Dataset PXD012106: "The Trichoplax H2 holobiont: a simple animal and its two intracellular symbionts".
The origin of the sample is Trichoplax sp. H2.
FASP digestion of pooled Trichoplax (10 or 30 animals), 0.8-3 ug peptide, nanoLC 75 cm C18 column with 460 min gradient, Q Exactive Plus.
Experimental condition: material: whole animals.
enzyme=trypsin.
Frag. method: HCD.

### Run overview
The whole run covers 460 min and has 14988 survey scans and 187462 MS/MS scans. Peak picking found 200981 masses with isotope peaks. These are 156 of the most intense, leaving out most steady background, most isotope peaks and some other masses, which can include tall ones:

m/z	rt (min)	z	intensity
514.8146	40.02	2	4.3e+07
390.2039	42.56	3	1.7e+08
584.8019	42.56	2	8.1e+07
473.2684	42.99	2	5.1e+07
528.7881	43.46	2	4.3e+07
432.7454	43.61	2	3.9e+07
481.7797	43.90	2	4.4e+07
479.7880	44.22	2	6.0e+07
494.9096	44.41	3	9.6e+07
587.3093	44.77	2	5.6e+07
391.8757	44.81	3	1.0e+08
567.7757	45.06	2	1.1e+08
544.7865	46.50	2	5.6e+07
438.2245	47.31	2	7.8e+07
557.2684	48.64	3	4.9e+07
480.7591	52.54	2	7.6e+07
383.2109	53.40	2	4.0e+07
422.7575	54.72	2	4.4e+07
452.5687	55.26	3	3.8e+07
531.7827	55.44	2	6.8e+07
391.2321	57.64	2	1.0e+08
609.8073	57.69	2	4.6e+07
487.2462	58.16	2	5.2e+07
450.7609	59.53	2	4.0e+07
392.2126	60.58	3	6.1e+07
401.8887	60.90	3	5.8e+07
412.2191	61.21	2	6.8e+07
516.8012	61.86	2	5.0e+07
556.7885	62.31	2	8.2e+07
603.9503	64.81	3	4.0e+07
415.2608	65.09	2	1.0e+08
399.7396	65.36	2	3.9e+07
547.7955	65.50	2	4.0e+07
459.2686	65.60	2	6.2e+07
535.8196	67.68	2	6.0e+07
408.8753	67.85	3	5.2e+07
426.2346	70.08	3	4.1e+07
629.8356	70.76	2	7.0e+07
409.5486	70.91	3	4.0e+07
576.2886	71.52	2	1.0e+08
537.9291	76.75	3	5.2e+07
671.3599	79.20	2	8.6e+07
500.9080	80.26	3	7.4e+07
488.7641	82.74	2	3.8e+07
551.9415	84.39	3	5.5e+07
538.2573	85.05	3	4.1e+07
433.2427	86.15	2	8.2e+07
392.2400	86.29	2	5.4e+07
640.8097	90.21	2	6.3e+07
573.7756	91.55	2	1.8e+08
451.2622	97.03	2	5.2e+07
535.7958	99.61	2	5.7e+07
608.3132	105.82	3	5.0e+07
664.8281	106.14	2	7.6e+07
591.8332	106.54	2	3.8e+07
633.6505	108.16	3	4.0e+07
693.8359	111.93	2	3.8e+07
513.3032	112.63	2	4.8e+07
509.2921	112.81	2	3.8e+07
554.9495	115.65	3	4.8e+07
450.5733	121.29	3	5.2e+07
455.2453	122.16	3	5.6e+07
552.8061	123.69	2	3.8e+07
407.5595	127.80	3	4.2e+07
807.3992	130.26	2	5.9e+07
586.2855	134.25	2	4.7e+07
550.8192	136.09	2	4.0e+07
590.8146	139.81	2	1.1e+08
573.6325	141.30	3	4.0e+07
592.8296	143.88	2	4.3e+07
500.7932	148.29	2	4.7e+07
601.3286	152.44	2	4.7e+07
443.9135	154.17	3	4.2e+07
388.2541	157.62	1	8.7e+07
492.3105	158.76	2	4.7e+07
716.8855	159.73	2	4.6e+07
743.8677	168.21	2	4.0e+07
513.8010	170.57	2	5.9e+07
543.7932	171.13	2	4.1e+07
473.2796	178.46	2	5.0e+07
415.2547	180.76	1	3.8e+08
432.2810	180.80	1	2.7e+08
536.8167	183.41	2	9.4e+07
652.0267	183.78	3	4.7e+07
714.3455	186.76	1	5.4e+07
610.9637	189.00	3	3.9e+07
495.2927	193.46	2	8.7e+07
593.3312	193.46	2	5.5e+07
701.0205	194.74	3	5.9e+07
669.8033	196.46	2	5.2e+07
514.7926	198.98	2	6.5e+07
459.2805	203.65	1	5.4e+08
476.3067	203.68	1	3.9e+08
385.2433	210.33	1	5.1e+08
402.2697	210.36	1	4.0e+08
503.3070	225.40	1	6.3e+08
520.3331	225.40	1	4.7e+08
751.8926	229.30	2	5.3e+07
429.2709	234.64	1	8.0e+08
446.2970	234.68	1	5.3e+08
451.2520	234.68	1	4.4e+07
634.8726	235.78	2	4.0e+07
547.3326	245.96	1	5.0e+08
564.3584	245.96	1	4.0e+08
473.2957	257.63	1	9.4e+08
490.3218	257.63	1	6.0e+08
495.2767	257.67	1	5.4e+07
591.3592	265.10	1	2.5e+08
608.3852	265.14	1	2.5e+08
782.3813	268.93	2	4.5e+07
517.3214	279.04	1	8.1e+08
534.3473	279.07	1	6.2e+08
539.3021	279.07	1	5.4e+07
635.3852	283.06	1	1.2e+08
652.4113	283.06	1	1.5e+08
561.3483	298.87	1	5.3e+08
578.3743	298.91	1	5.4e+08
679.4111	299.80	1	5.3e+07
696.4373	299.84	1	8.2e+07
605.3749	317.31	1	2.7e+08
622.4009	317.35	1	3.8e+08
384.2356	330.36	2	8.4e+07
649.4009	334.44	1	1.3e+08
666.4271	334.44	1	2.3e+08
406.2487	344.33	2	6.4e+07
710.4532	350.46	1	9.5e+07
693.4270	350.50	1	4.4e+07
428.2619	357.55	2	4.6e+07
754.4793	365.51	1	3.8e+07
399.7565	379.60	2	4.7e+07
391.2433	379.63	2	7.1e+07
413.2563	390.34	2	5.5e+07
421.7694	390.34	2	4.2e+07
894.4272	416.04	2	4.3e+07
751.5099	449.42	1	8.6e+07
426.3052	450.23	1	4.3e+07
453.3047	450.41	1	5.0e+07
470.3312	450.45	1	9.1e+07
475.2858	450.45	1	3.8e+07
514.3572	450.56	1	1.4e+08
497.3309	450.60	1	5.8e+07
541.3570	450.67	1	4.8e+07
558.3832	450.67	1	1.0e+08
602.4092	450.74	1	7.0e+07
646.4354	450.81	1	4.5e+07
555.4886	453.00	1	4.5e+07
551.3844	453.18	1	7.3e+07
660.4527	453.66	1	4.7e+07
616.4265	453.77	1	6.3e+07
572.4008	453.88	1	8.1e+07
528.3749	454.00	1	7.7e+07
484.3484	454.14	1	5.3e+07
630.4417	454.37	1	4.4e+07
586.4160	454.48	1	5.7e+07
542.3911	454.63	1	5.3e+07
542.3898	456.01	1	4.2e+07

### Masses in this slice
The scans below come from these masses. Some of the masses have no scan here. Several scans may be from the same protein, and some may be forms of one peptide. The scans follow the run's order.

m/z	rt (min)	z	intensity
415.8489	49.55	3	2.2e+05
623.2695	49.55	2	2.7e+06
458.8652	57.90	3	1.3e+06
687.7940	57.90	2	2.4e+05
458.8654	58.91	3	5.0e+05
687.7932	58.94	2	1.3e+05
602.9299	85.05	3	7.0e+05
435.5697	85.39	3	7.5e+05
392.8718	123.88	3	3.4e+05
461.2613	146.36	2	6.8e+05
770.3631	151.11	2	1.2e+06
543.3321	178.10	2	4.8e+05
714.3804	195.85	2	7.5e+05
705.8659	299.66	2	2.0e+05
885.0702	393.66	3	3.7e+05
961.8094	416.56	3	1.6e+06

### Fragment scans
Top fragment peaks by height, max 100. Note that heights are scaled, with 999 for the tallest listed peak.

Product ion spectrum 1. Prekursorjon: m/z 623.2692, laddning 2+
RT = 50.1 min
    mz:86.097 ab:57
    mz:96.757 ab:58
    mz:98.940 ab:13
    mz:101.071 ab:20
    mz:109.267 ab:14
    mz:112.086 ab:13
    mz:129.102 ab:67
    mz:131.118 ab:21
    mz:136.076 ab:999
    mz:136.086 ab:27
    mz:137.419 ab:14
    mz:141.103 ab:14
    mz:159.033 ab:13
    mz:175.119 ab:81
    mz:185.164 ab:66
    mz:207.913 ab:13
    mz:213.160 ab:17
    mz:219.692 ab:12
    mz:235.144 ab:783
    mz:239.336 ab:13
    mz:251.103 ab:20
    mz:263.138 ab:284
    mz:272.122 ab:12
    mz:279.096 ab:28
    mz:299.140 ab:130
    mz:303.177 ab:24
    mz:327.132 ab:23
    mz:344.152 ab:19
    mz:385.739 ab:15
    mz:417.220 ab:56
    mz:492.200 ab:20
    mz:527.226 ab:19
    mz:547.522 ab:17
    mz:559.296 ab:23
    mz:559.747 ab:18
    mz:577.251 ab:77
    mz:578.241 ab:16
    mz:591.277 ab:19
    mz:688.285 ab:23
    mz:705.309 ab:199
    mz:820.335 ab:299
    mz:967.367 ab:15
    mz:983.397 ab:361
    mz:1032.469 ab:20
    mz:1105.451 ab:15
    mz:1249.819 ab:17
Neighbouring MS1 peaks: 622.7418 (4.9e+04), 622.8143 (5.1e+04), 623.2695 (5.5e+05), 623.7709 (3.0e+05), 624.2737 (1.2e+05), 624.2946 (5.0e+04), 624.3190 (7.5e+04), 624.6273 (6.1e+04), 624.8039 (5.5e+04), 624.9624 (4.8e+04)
Labelled peaks: [(175.119, "y1 +R"), (303.177, "y2 +Q"), (417.220, "y3 +N"), (577.251, "y4 +C[Carbamidomethyl]"), (705.309, "y5 +Q"), (820.335, "y6 +D"), (983.397, "y7 +Y"), (492.200, "y7++"), (263.138, "b2 +VY"), (688.285, "y5-NH3"), (235.144, "a2"), (251.103, "int(YD-CO)"), (279.096, "int(YD)"), (299.140, "int(YY-CO)"), (327.132, "int(YY)"), (101.071, "Q immonium"), (112.086, "R-NH3 immonium"), (136.076, "Y immonium")]
Best hit: VYYDQC[Carbamidomethyl]NQR
How sure: 0.99

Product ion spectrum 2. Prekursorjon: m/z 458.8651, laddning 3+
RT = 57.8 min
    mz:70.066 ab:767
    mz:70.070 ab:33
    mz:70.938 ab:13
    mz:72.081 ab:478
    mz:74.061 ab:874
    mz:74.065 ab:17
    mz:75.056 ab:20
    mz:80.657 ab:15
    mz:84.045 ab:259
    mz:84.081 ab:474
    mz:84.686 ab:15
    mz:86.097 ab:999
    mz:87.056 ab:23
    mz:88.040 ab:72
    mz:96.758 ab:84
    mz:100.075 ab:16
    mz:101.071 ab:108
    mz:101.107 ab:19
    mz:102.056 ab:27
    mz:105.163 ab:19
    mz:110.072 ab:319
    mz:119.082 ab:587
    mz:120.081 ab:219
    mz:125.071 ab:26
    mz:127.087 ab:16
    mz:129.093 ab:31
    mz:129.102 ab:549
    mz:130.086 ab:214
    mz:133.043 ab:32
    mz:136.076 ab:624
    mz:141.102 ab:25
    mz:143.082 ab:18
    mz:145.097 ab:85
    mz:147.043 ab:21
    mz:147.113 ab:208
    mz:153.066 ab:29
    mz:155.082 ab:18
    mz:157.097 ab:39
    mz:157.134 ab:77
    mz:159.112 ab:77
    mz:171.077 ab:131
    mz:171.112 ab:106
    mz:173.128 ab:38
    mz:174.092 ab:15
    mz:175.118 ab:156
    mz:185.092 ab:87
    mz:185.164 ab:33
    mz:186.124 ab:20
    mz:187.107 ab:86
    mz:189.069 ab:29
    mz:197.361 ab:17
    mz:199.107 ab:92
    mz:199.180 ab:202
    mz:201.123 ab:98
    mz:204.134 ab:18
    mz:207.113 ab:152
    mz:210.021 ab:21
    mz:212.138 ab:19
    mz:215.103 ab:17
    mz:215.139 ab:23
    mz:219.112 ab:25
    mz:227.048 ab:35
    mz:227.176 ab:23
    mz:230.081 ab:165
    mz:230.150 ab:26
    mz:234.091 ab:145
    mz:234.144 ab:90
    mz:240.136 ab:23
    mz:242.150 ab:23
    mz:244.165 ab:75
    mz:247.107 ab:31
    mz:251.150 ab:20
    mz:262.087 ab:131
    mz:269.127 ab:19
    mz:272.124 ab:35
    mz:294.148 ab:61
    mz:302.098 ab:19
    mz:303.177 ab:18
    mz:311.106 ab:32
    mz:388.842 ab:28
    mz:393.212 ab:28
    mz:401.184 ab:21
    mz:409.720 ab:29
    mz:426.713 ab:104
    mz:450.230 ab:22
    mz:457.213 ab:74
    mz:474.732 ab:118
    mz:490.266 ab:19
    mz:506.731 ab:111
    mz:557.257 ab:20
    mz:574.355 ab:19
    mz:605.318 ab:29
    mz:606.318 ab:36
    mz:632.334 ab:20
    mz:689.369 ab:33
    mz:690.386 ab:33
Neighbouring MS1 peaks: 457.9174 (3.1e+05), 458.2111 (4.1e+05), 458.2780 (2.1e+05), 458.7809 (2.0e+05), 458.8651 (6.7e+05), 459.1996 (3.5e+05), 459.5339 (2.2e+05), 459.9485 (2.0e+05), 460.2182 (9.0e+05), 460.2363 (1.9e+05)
Labelled peaks: [(147.113, "y1 +K"), (74.061, "y1++"), (294.148, "y2 +M[Oxidation]"), (457.213, "y3 +Y"), (506.731, "y8++"), (557.257, "y9++ +T"), (262.087, "b2 +TC[Carbamidomethyl]"), (129.102, "y1-H2O"), (130.086, "y1-NH3"), (230.150, "y2-CH4SO"), (393.212, "y3-CH4SO"), (474.732, "y8-CH4SO++"), (234.091, "a2"), (272.124, "int(PSS)"), (70.066, "P immonium"), (84.081, "K-NH3 immonium"), (101.107, "K immonium"), (110.072, "H immonium"), (120.081, "F immonium"), (133.043, "C(cam) immonium"), (136.076, "Y immonium")]
Best hit: TC[Carbamidomethyl]TPSSFHYM[Oxidation]K
How sure: 0.95

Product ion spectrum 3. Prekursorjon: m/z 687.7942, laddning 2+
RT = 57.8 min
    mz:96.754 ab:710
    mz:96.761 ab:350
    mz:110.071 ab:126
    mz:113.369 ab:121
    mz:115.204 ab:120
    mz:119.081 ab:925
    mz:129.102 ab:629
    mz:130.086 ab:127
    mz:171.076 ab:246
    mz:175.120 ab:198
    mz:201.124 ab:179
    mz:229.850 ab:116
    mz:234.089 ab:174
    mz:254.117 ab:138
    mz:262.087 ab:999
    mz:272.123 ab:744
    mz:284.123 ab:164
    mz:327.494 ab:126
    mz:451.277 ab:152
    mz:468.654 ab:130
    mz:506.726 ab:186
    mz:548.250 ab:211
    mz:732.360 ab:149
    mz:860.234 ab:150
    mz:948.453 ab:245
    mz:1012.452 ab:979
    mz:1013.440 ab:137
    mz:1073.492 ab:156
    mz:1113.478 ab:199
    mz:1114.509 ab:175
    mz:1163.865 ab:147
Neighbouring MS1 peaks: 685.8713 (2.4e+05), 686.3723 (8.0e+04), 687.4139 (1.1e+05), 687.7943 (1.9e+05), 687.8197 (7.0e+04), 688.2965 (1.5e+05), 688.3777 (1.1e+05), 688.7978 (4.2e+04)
Labelled peaks: [(1012.452, "y8"), (506.726, "y8++"), (262.087, "b2 +TC[Carbamidomethyl]"), (129.102, "y1-H2O"), (130.086, "y1-NH3"), (948.453, "y8-CH4SO"), (548.250, "y9-H2O++"), (234.089, "a2"), (272.123, "int(PSS)"), (110.071, "H immonium")]
Best hit: TC[Carbamidomethyl]TPSSFHYM[Oxidation]K
How sure: 0.60

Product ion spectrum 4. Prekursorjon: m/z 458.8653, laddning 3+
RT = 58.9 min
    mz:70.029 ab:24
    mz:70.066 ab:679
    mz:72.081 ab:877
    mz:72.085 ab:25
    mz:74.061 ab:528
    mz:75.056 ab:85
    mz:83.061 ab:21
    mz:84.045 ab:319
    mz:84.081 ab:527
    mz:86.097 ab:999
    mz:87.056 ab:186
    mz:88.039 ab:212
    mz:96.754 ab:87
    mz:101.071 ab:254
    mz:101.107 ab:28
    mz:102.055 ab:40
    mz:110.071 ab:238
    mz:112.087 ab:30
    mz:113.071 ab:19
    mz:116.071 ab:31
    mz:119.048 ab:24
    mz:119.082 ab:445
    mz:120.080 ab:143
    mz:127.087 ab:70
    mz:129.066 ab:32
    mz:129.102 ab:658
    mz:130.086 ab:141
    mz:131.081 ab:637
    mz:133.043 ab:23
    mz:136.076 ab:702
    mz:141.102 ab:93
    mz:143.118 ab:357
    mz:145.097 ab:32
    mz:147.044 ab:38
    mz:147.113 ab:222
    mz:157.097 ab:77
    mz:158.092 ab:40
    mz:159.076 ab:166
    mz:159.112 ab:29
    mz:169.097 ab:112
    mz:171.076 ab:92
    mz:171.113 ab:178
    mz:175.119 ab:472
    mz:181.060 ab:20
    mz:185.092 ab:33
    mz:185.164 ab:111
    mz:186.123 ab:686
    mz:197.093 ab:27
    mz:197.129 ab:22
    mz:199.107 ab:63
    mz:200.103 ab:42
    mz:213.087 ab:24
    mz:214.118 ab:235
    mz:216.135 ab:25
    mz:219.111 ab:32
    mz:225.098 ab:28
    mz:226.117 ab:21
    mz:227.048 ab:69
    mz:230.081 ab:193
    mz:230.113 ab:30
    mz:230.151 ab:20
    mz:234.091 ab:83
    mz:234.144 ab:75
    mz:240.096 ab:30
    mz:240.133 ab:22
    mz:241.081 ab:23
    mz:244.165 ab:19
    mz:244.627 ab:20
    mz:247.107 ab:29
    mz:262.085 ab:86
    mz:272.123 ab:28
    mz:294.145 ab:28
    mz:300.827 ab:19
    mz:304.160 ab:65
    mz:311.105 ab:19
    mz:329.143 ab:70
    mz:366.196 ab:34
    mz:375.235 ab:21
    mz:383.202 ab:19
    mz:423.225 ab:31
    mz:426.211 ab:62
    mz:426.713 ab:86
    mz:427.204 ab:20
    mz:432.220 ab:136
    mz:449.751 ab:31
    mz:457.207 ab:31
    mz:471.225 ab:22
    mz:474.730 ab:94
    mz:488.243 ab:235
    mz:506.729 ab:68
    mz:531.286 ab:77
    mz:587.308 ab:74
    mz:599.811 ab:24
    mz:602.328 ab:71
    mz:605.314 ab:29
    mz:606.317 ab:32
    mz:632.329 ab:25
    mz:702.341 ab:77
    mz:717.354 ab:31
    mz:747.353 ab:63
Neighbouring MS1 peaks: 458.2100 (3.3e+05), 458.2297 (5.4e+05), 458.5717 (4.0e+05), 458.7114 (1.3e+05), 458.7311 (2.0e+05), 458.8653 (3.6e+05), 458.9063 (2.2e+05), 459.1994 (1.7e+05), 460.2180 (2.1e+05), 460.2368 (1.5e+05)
Same precursor as scan 2. The peaks in common include that scan's b2, y1, y1++, y2, y3 and y8++.
Labelled peaks: [(147.113, "y1 +K"), (74.061, "y1++"), (294.145, "y2 +M[Oxidation]"), (457.207, "y3 +Y"), (506.729, "y8++"), (262.085, "b2 +TC[Carbamidomethyl]"), (129.102, "y1-H2O"), (130.086, "y1-NH3"), (230.151, "y2-CH4SO"), (474.730, "y8-CH4SO++"), (234.091, "a2"), (272.123, "int(PSS)"), (70.066, "P immonium"), (84.081, "K-NH3 immonium"), (101.107, "K immonium"), (110.071, "H immonium"), (120.080, "F immonium"), (133.043, "C(cam) immonium"), (136.076, "Y immonium")]
Best hit: TC[Carbamidomethyl]TPSSFHYM[Oxidation]K
How sure: 0.90

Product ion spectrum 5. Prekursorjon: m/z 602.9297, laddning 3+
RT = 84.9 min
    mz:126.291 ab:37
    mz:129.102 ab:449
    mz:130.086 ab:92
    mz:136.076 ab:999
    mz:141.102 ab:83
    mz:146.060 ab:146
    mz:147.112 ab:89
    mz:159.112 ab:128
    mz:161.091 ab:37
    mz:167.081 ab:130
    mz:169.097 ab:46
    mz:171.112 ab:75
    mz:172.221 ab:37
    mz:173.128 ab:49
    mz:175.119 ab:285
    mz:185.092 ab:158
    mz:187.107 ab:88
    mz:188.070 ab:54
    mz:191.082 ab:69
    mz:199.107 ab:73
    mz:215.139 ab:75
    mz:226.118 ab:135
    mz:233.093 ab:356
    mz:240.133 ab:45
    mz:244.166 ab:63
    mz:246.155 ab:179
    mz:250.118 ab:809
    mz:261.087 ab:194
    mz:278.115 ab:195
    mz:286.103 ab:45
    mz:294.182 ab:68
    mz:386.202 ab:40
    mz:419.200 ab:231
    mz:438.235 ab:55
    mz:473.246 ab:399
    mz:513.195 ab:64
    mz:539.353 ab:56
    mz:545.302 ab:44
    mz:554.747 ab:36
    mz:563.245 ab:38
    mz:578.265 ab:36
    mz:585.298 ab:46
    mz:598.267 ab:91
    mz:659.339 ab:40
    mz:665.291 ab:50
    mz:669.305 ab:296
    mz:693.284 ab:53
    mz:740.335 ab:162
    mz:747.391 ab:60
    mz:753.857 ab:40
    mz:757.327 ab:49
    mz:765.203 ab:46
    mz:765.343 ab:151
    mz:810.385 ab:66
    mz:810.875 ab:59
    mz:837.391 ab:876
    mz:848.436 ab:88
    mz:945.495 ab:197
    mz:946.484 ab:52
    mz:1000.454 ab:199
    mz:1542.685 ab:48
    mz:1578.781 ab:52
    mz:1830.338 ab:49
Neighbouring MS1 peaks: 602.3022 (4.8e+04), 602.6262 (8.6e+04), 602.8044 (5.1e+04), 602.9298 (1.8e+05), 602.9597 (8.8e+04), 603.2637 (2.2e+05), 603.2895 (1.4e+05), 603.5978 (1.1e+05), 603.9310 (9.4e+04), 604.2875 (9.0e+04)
Labelled peaks: [(147.112, "y1 +K"), (294.182, "y2 +F"), (438.235, "y4 +GS"), (598.267, "y5 +C[Carbamidomethyl]"), (669.305, "y6 +A"), (740.335, "y7 +A"), (837.391, "y8 +P"), (419.200, "y8++"), (1000.454, "y9 +Y"), (765.343, "y14++"), (278.115, "b2 +NY"), (129.102, "y1-H2O"), (130.086, "y1-NH3"), (261.087, "b2-NH3"), (250.118, "a2"), (141.102, "int(PA-CO)"), (169.097, "int(PA)"), (240.133, "int(PAA)"), (136.076, "Y immonium")]
Best hit: NYDGDNKYPAAC[Carbamidomethyl]GSFK
How sure: 0.99

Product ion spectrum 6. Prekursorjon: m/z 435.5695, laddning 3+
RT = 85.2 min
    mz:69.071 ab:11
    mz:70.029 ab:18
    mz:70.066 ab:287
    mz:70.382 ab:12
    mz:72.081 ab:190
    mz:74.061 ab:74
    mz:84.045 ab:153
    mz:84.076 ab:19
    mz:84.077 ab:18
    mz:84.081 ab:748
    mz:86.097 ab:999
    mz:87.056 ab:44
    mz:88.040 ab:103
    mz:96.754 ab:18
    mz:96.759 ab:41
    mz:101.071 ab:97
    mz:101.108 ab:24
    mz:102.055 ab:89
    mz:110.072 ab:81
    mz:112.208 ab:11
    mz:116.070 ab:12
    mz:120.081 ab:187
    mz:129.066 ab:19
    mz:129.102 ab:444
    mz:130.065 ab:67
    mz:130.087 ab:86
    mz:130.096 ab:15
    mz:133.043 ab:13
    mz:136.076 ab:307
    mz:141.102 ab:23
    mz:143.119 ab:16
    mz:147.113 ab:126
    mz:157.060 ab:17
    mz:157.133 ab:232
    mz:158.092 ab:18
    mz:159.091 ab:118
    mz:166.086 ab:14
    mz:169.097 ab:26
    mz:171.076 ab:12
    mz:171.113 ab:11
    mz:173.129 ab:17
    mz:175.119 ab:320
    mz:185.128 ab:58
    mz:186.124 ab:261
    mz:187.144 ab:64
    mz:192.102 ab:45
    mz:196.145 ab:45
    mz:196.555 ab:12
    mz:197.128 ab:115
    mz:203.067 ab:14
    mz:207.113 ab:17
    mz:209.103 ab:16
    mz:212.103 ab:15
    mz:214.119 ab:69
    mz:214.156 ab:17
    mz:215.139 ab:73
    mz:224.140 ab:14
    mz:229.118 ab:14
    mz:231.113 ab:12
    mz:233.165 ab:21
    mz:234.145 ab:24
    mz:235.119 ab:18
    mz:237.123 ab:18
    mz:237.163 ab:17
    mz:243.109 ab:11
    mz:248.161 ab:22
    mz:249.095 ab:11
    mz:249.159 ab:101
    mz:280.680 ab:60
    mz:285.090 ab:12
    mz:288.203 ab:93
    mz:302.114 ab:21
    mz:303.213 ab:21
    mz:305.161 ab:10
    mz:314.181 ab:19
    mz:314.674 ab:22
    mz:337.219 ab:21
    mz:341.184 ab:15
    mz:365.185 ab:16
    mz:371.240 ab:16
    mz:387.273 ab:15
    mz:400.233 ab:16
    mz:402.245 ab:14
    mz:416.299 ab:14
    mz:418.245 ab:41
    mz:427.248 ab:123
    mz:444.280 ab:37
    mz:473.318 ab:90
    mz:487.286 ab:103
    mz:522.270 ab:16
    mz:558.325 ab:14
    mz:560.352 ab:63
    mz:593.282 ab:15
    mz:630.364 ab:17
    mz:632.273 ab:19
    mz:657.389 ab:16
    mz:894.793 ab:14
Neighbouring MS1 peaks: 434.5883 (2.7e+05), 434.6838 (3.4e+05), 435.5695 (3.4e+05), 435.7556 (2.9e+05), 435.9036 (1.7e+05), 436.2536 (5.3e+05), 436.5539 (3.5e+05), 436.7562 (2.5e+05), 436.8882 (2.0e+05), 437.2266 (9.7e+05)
Labelled peaks: [(175.119, "y1 +R"), (303.213, "y2 +K"), (416.299, "y3 +I"), (473.318, "y4 +G"), (237.163, "y4++"), (560.352, "y5 +S"), (280.680, "y5++"), (337.219, "y6++ +L"), (166.086, "b3++ +KSD"), (632.273, "b5 +WD"), (158.092, "y1-NH3"), (101.108, "a1"), (84.081, "K-NH3 immonium"), (86.097, "L/I immonium"), (88.040, "D immonium"), (159.091, "W immonium")]
Best hit: KSDWDLSGIKR
How sure: 0.99

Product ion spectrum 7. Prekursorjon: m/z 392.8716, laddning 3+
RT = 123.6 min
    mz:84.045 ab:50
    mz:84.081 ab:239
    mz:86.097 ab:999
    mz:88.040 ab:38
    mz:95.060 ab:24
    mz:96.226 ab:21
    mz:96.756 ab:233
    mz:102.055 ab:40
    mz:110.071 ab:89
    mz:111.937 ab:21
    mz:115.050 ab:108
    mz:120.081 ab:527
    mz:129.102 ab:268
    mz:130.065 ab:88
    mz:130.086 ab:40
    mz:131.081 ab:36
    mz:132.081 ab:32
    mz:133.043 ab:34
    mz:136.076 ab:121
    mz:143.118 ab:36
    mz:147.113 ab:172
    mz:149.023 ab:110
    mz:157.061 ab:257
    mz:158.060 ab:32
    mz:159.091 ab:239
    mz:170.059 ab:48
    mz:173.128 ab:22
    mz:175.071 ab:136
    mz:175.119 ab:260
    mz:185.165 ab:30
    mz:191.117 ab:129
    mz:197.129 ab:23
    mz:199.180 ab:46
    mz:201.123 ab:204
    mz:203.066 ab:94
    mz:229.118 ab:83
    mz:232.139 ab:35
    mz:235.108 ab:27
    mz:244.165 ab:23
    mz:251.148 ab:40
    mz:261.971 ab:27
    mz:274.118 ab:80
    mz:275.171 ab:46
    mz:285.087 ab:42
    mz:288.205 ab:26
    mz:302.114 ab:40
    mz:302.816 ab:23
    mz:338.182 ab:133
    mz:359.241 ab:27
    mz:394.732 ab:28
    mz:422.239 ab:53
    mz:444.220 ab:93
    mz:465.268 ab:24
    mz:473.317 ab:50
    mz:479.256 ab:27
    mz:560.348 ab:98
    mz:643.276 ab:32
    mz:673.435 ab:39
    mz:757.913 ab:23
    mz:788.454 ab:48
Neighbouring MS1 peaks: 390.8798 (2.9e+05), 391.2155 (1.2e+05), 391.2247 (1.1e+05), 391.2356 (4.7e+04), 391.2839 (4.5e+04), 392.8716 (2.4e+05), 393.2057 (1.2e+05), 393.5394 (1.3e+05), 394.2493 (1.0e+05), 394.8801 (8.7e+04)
Against scan 6, the neutral mass is about 128.09 Da lighter. Shared peaks include that scan's y1, y4 and y5.
Labelled peaks: [(175.119, "y1 +R"), (473.317, "y4 +GIK"), (560.348, "y5 +S"), (673.435, "y6 +L"), (788.454, "y7 +D"), (394.732, "y7++"), (203.066, "b2 +SD"), (479.256, "y8-NH3++"), (175.071, "a2"), (84.081, "K-NH3 immonium"), (86.097, "L/I immonium"), (88.040, "D immonium"), (159.091, "W immonium")]
Best hit: SDWDLSGIKR
How sure: 0.99

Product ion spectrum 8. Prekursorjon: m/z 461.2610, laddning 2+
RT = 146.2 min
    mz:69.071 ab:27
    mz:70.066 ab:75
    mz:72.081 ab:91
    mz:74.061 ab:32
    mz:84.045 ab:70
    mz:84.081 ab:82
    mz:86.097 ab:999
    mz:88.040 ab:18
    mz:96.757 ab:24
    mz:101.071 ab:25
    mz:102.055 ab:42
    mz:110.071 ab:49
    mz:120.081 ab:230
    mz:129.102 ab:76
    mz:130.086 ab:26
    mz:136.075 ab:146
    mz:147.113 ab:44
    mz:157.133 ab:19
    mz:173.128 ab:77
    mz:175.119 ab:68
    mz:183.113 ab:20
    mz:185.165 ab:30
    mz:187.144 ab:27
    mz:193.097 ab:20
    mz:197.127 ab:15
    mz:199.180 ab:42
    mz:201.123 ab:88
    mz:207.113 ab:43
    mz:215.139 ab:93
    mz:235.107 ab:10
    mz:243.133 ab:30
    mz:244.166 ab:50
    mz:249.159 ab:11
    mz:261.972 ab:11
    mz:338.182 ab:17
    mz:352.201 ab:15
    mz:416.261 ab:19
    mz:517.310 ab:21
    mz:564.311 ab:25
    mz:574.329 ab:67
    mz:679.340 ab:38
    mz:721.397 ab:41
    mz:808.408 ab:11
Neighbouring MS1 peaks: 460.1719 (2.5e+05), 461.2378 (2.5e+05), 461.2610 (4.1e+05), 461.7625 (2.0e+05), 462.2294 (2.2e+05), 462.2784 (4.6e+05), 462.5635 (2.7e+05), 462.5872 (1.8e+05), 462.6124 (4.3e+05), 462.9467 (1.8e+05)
Labelled peaks: [(175.119, "y1 +R"), (416.261, "y4 +AGL"), (517.310, "y5 +T"), (574.329, "y6 +G"), (721.397, "y7 +F"), (201.123, "b2 +LS"), (352.201, "y7-H2O++"), (183.113, "b2-H2O"), (173.128, "a2"), (207.113, "int(SF-CO)"), (235.107, "int(SF)"), (74.061, "T immonium"), (86.097, "L/I immonium"), (120.081, "F immonium")]
Best hit: LSFGTAGLR
How sure: 0.99

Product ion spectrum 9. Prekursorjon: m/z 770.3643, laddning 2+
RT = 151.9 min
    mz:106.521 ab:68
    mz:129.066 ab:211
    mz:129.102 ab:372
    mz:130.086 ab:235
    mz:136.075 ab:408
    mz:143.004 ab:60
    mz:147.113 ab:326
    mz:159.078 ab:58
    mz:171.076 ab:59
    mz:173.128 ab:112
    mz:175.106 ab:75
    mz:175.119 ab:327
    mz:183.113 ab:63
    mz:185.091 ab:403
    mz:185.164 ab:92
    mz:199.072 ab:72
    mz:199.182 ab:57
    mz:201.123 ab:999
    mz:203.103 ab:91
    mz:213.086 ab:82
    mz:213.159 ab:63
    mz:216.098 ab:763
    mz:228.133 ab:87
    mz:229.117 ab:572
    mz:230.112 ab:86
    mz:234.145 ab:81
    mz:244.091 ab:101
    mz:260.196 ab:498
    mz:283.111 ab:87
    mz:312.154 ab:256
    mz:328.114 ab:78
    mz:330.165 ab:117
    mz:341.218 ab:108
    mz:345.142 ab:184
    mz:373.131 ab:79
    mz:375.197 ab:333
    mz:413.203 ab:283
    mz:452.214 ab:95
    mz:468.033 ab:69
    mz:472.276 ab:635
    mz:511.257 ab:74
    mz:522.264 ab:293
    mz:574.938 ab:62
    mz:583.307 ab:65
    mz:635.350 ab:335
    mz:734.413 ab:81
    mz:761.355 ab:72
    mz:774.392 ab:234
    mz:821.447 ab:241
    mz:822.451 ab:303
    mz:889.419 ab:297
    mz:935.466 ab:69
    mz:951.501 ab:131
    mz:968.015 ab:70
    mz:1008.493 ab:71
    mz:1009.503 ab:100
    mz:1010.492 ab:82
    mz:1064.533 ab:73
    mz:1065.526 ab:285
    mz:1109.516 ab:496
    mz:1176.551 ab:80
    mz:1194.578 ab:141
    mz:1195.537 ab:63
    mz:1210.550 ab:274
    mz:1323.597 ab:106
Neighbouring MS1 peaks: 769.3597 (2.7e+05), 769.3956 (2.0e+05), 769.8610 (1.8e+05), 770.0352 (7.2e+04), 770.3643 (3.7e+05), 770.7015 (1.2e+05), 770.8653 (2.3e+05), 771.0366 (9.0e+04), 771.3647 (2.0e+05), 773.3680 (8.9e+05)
Labelled peaks: [(147.113, "y1 +K"), (260.196, "y2 +L"), (472.276, "y4 +PD"), (774.392, "y7 +SSQ"), (889.419, "y8 +D"), (1109.516, "y10 +GY"), (1210.550, "y11 +T"), (229.117, "b2 +DL"), (330.165, "b3 +T"), (129.102, "y1-H2O"), (130.086, "y1-NH3"), (583.307, "y5-NH3"), (312.154, "b3-H2O"), (413.203, "b4-H2O"), (201.123, "a2"), (761.355, "prec-H2O++"), (159.078, "int(TG)"), (175.106, "int(TT-CO)"), (185.091, "int(PD-CO)"), (203.103, "int(TT)"), (213.086, "int(PD)"), (136.075, "Y immonium")]
Best hit: DLTTGYDSSQPDLK
How sure: 0.99
Looks chimeric with: TNEENESVLFAER (2+), giving y1 175.119, b2 216.098, b3 345.142, y3 375.197, y4 522.264, y5 635.350, y6 734.413, y7 821.447, y9 1064.533

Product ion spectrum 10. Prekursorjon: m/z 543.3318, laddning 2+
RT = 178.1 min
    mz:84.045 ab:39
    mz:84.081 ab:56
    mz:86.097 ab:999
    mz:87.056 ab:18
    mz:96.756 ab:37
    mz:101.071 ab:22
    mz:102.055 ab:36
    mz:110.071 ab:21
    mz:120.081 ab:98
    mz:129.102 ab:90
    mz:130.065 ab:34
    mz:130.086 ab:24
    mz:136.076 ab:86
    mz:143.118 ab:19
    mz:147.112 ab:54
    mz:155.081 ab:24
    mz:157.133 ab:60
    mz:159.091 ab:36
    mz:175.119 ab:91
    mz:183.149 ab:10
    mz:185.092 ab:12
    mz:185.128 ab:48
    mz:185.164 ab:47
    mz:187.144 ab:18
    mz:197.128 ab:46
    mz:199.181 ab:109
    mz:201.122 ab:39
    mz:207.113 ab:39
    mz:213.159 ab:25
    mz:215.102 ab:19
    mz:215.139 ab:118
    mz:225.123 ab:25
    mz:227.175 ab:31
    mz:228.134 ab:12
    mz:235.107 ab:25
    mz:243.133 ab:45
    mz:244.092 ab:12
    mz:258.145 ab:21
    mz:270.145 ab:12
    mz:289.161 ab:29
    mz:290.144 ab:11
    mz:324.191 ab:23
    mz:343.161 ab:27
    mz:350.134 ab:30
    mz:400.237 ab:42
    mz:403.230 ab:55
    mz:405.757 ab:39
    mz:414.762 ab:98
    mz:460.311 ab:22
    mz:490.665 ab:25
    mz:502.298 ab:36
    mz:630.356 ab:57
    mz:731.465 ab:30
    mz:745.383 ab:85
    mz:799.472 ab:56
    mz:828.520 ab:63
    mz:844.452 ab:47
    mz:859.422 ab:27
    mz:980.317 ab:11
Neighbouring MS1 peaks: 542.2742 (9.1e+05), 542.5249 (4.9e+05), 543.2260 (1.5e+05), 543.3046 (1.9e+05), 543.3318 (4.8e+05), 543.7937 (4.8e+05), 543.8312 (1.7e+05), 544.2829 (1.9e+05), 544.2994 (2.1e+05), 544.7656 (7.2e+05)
Labelled peaks: [(147.112, "y1 +K"), (460.311, "y4 +ITV"), (731.465, "y7 +GTI"), (828.520, "y8 +P"), (414.762, "y8++"), (258.145, "b3 +SGL"), (129.102, "y1-H2O"), (130.086, "y1-NH3"), (405.757, "y8-H2O++"), (155.081, "int(PG)"), (187.144, "int(TI-CO)"), (197.128, "int(TI-H2O)"), (199.181, "int(II-CO)"), (201.122, "int(TV)"), (215.139, "int(TI)"), (227.175, "int(II)"), (84.081, "K-NH3 immonium"), (86.097, "L/I immonium")]
Best hit: SGLPGTIITVK
How sure: 0.90
Looks chimeric with: ELVDQVLDR (2+), giving y1 175.119, b2 243.133, y2 290.144, y3 403.230, y4 502.298, y5 630.356, y6 745.383, y7 844.452

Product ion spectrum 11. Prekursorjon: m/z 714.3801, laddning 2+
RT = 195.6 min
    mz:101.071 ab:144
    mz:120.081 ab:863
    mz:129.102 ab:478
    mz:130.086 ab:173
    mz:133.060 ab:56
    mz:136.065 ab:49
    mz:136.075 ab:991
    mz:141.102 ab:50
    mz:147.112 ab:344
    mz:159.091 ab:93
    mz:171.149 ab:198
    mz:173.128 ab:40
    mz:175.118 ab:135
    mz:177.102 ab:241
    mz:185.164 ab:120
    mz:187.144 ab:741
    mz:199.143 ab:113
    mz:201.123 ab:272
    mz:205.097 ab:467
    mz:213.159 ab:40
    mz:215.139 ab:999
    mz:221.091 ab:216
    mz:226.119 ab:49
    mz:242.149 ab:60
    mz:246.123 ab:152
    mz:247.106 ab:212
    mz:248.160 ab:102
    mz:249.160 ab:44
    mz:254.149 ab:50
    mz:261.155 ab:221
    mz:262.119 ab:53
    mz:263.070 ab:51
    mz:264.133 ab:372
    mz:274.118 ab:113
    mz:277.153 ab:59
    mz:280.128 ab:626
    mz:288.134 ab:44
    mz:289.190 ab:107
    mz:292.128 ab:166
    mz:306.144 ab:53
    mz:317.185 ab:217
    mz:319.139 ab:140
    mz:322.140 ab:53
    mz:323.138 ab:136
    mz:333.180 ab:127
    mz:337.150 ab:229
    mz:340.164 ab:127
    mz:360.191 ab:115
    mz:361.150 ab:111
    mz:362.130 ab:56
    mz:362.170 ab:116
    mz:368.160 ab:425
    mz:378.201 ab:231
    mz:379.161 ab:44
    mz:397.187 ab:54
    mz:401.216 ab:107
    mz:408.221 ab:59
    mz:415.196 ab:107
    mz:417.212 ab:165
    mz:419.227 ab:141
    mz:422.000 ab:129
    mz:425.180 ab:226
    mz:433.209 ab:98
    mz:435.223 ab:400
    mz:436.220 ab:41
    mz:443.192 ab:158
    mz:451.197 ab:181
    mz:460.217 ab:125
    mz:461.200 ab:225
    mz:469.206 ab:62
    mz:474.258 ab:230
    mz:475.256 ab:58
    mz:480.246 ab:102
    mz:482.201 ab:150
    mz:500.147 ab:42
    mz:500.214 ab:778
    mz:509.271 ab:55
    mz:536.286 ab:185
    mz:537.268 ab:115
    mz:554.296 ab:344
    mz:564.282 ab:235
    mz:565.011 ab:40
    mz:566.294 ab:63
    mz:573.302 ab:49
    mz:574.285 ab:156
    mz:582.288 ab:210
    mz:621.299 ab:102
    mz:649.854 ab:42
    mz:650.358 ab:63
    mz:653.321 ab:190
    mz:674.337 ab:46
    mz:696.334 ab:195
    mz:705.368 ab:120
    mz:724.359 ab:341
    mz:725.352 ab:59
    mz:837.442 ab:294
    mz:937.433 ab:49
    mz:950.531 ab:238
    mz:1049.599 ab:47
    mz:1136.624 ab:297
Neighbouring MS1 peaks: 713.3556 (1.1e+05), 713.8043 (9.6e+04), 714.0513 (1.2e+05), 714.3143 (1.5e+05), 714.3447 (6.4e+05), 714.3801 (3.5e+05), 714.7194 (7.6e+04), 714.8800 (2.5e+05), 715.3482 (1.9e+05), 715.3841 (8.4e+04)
Labelled peaks: [(147.112, "y1 +K"), (261.155, "y2 +N"), (408.221, "y3 +F"), (509.271, "y4 +T"), (566.294, "y5 +G"), (653.321, "y6 +S"), (724.359, "y7 +A"), (837.442, "y8 +L"), (419.227, "y8++"), (950.531, "y9 +L"), (1049.599, "y10 +V"), (1136.624, "y11 +S"), (650.358, "y12++ +Y"), (292.128, "b2 +QY"), (379.161, "b3 +S"), (129.102, "y1-H2O"), (130.086, "y1-NH3"), (274.118, "b2-H2O"), (361.150, "b3-H2O"), (362.130, "b3-NH3"), (460.217, "b4-H2O"), (461.200, "b4-NH3"), (573.302, "b5-H2O"), (574.285, "b5-NH3"), (101.071, "a1"), (264.133, "a2"), (705.368, "prec-H2O++"), (288.134, "int(GTF-H2O)"), (306.144, "int(GTF)"), (120.081, "F immonium"), (136.075, "Y immonium")]
Best hit: QYSVLLASGTFNK
How sure: 0.99

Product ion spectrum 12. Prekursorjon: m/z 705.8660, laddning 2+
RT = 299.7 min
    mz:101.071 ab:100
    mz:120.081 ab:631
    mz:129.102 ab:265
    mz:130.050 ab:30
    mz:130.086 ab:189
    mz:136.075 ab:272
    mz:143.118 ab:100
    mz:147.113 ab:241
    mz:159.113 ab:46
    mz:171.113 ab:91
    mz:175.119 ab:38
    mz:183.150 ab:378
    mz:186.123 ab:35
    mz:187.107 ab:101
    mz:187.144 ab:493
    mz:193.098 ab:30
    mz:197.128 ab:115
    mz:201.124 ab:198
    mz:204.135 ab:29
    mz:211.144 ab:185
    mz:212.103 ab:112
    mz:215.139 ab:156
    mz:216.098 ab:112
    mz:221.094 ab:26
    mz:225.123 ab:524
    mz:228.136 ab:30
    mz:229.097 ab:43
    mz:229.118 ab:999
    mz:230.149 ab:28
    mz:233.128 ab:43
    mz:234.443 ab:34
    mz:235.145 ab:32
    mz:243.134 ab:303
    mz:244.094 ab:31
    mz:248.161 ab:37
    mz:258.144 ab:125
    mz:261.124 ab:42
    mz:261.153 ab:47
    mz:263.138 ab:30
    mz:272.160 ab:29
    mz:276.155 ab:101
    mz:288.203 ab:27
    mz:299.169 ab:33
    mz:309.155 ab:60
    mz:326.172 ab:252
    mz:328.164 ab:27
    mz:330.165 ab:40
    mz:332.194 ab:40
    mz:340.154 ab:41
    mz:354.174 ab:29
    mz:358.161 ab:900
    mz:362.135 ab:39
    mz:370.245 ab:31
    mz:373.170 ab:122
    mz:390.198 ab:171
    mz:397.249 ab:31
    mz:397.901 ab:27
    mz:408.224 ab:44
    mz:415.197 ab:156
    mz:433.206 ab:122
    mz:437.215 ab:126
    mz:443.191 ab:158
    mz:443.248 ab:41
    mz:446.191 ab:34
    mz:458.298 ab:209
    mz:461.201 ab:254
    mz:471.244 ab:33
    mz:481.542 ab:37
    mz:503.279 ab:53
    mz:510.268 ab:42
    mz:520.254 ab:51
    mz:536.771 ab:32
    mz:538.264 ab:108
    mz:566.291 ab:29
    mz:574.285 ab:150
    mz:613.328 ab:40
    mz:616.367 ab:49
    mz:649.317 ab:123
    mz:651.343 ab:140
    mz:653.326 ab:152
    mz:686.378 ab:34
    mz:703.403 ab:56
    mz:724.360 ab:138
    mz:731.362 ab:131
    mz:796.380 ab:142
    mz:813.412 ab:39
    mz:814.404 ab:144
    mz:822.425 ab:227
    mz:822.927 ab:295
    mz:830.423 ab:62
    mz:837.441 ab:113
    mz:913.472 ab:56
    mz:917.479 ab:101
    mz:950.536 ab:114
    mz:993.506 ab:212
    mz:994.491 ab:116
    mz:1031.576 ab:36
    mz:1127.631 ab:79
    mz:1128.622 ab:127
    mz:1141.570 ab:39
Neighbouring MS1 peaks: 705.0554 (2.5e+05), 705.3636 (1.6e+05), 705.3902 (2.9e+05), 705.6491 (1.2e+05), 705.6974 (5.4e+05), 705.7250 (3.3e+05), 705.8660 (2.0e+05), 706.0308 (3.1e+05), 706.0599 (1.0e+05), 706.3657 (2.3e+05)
Against scan 11, this peptide measures about 17.03 Da lighter. The peaks in common include that scan's y1, y2, y3, y5, y6, y7, y8 and y9. Shifted by that mass: scan 11's b3 to 362.135.
Labelled peaks: [(147.113, "y1 +K"), (261.153, "y2 +N"), (408.224, "y3 +F"), (566.291, "y5 +GT"), (653.326, "y6 +S"), (724.360, "y7 +A"), (837.441, "y8 +L"), (950.536, "y9 +L"), (362.135, "b3 +[Gln->pyro-Glu]-QYS"), (461.201, "b4 +V"), (574.285, "b5 +L"), (129.102, "y1-H2O"), (130.086, "y1-NH3"), (354.174, "y7-NH3++"), (1031.576, "y10-H2O"), (443.191, "b4-H2O"), (433.206, "a4"), (216.098, "int(ASG)"), (272.160, "int(LAS)"), (101.071, "Q immonium"), (120.081, "F immonium"), (136.075, "Y immonium")]
Best hit: [Gln->pyro-Glu]-QYSVLLASGTFNK
How sure: 0.99
Looks chimeric with: AVAGVNTPYIPIDVSASPLTK (3+), giving b2 171.113, y2 248.161, b4 299.169, y4 458.298, b7 613.328, y6 616.367, y11 1127.631

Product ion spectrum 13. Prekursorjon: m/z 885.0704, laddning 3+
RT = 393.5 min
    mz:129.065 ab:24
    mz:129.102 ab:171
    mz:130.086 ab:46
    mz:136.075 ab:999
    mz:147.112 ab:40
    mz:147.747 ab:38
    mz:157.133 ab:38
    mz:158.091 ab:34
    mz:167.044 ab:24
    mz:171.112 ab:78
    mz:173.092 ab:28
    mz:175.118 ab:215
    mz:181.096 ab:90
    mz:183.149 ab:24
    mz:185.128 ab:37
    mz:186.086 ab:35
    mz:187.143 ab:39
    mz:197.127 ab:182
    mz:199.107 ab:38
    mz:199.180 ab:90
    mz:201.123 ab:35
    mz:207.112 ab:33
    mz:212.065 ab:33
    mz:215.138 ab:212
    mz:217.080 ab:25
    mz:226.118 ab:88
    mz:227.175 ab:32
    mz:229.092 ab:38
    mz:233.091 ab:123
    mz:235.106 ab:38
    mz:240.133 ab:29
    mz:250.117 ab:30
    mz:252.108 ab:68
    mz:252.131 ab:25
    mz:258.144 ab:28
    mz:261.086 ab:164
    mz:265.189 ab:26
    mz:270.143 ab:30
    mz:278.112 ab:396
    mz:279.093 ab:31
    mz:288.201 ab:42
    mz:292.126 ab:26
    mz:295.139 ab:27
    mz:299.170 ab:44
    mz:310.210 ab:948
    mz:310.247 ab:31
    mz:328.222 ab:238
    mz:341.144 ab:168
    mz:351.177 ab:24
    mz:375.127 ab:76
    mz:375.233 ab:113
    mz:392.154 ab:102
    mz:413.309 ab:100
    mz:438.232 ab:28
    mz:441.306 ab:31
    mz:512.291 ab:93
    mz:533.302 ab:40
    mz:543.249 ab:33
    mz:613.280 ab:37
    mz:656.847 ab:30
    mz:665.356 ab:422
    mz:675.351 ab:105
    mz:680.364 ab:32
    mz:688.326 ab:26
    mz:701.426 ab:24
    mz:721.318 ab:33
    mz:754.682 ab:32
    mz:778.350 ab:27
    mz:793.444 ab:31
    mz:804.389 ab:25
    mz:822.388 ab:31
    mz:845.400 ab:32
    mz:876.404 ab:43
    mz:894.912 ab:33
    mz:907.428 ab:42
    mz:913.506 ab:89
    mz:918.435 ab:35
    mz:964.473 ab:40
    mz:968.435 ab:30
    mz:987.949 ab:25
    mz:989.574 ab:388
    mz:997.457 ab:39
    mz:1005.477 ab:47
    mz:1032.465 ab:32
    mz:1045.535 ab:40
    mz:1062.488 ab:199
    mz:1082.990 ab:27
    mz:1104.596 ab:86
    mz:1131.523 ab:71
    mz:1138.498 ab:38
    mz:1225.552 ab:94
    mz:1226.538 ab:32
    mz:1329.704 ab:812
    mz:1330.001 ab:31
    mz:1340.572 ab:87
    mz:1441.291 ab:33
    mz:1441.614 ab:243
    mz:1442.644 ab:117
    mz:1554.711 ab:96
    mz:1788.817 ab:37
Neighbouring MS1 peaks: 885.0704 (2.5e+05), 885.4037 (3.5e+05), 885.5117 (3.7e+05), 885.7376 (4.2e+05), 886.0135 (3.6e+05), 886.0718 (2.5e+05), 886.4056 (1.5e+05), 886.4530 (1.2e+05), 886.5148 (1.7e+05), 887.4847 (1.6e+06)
Labelled peaks: [(175.118, "y1 +R"), (288.201, "y2 +I"), (375.233, "y3 +S"), (512.291, "y4 +H"), (675.351, "y5 +Y"), (804.389, "y6 +E"), (918.435, "y7 +N"), (1005.477, "y8 +S"), (1062.488, "y9 +G"), (1225.552, "y10 +Y"), (613.280, "y10++"), (1340.572, "y11 +D"), (1441.614, "y12 +T"), (721.318, "y12++"), (1554.711, "y13 +I"), (1788.817, "y15 +SF"), (894.912, "y15++"), (968.435, "y16++ +F"), (1032.465, "y18++ +AG"), (1082.990, "y19++ +T"), (1131.523, "y20++ +P"), (754.682, "y20+++"), (278.112, "b2 +YN"), (392.154, "b3 +N"), (158.091, "y1-NH3"), (987.949, "y17-H2O++"), (261.086, "b2-NH3"), (375.127, "b3-NH3"), (250.117, "a2"), (252.131, "int(PTA-H2O)"), (270.143, "int(PTA)"), (292.126, "int(GFS)"), (136.075, "Y immonium")]
Best hit: YNNPTAGFSFITDYGSNEYHSIR
How sure: 0.99
Looks chimeric with: ITIIPQDPVLFSGTLR (2+), giving b2 215.138, b3 328.222, b4 441.306, y5 533.302, y6 680.364, y9 989.574, y10 1104.596, y12 1329.704

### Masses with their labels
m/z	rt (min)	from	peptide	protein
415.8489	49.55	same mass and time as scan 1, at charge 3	VYYDQC[Carbamidomethyl]NQR	Expressed protein (B3RN48)
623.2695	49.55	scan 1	VYYDQC[Carbamidomethyl]NQR	Expressed protein (B3RN48)
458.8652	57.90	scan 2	TC[Carbamidomethyl]TPSSFHYM[Oxidation]K	Expressed protein (B3RN48)
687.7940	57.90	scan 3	TC[Carbamidomethyl]TPSSFHYM[Oxidation]K (uncertain)	Expressed protein (B3RN48), if the peptide is right
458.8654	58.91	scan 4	TC[Carbamidomethyl]TPSSFHYM[Oxidation]K	Expressed protein (B3RN48)
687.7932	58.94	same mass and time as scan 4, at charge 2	TC[Carbamidomethyl]TPSSFHYM[Oxidation]K	Expressed protein (B3RN48)
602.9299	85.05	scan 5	NYDGDNKYPAAC[Carbamidomethyl]GSFK	Phosphoglucomutase-2 (B3RXI5)
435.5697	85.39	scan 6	KSDWDLSGIKR	Uncharacterized protein (B3SD75)
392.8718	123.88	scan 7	SDWDLSGIKR	Uncharacterized protein (B3SD75)
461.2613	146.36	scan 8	LSFGTAGLR	Phosphoglucomutase-2 (B3RXI5)
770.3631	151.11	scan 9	DLTTGYDSSQPDLK	Phosphoglucomutase-2 (B3RXI5)
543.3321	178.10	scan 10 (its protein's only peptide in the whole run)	SGLPGTIITVK	IPT/TIG domain-containing protein (B3S2S6) (rests on one peptide)
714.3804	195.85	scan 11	QYSVLLASGTFNK	Expressed protein (B3RN48)
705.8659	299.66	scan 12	[Gln->pyro-Glu]-QYSVLLASGTFNK	Expressed protein (B3RN48)
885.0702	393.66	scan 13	YNNPTAGFSFITDYGSNEYHSIR	Expressed protein (B3RN48)
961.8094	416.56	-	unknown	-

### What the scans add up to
- Scans 1, 2, 4, 11, 12 and 13: 4 peptides of Expressed protein (TRIADDRAFT_63614, B3RN48, Trichoplax adhaerens). These scans cover residues 24-36, 50-58, 61-83 and 99-109 of its 270 residues. Scan 3 may belong here too.
- Scans 5, 8 and 9: 3 peptides of Phosphoglucomutase-2 (TRIADDRAFT_26086, B3RXI5, Trichoplax adhaerens). These scans cover residues 58-66, 495-510 and 516-529 of its 612 residues.
- Scans 6 and 7: 2 peptides of Uncharacterized protein (TRIADDRAFT_64407, B3SD75, Trichoplax adhaerens). These scans cover residues 53-63 of its 220 residues.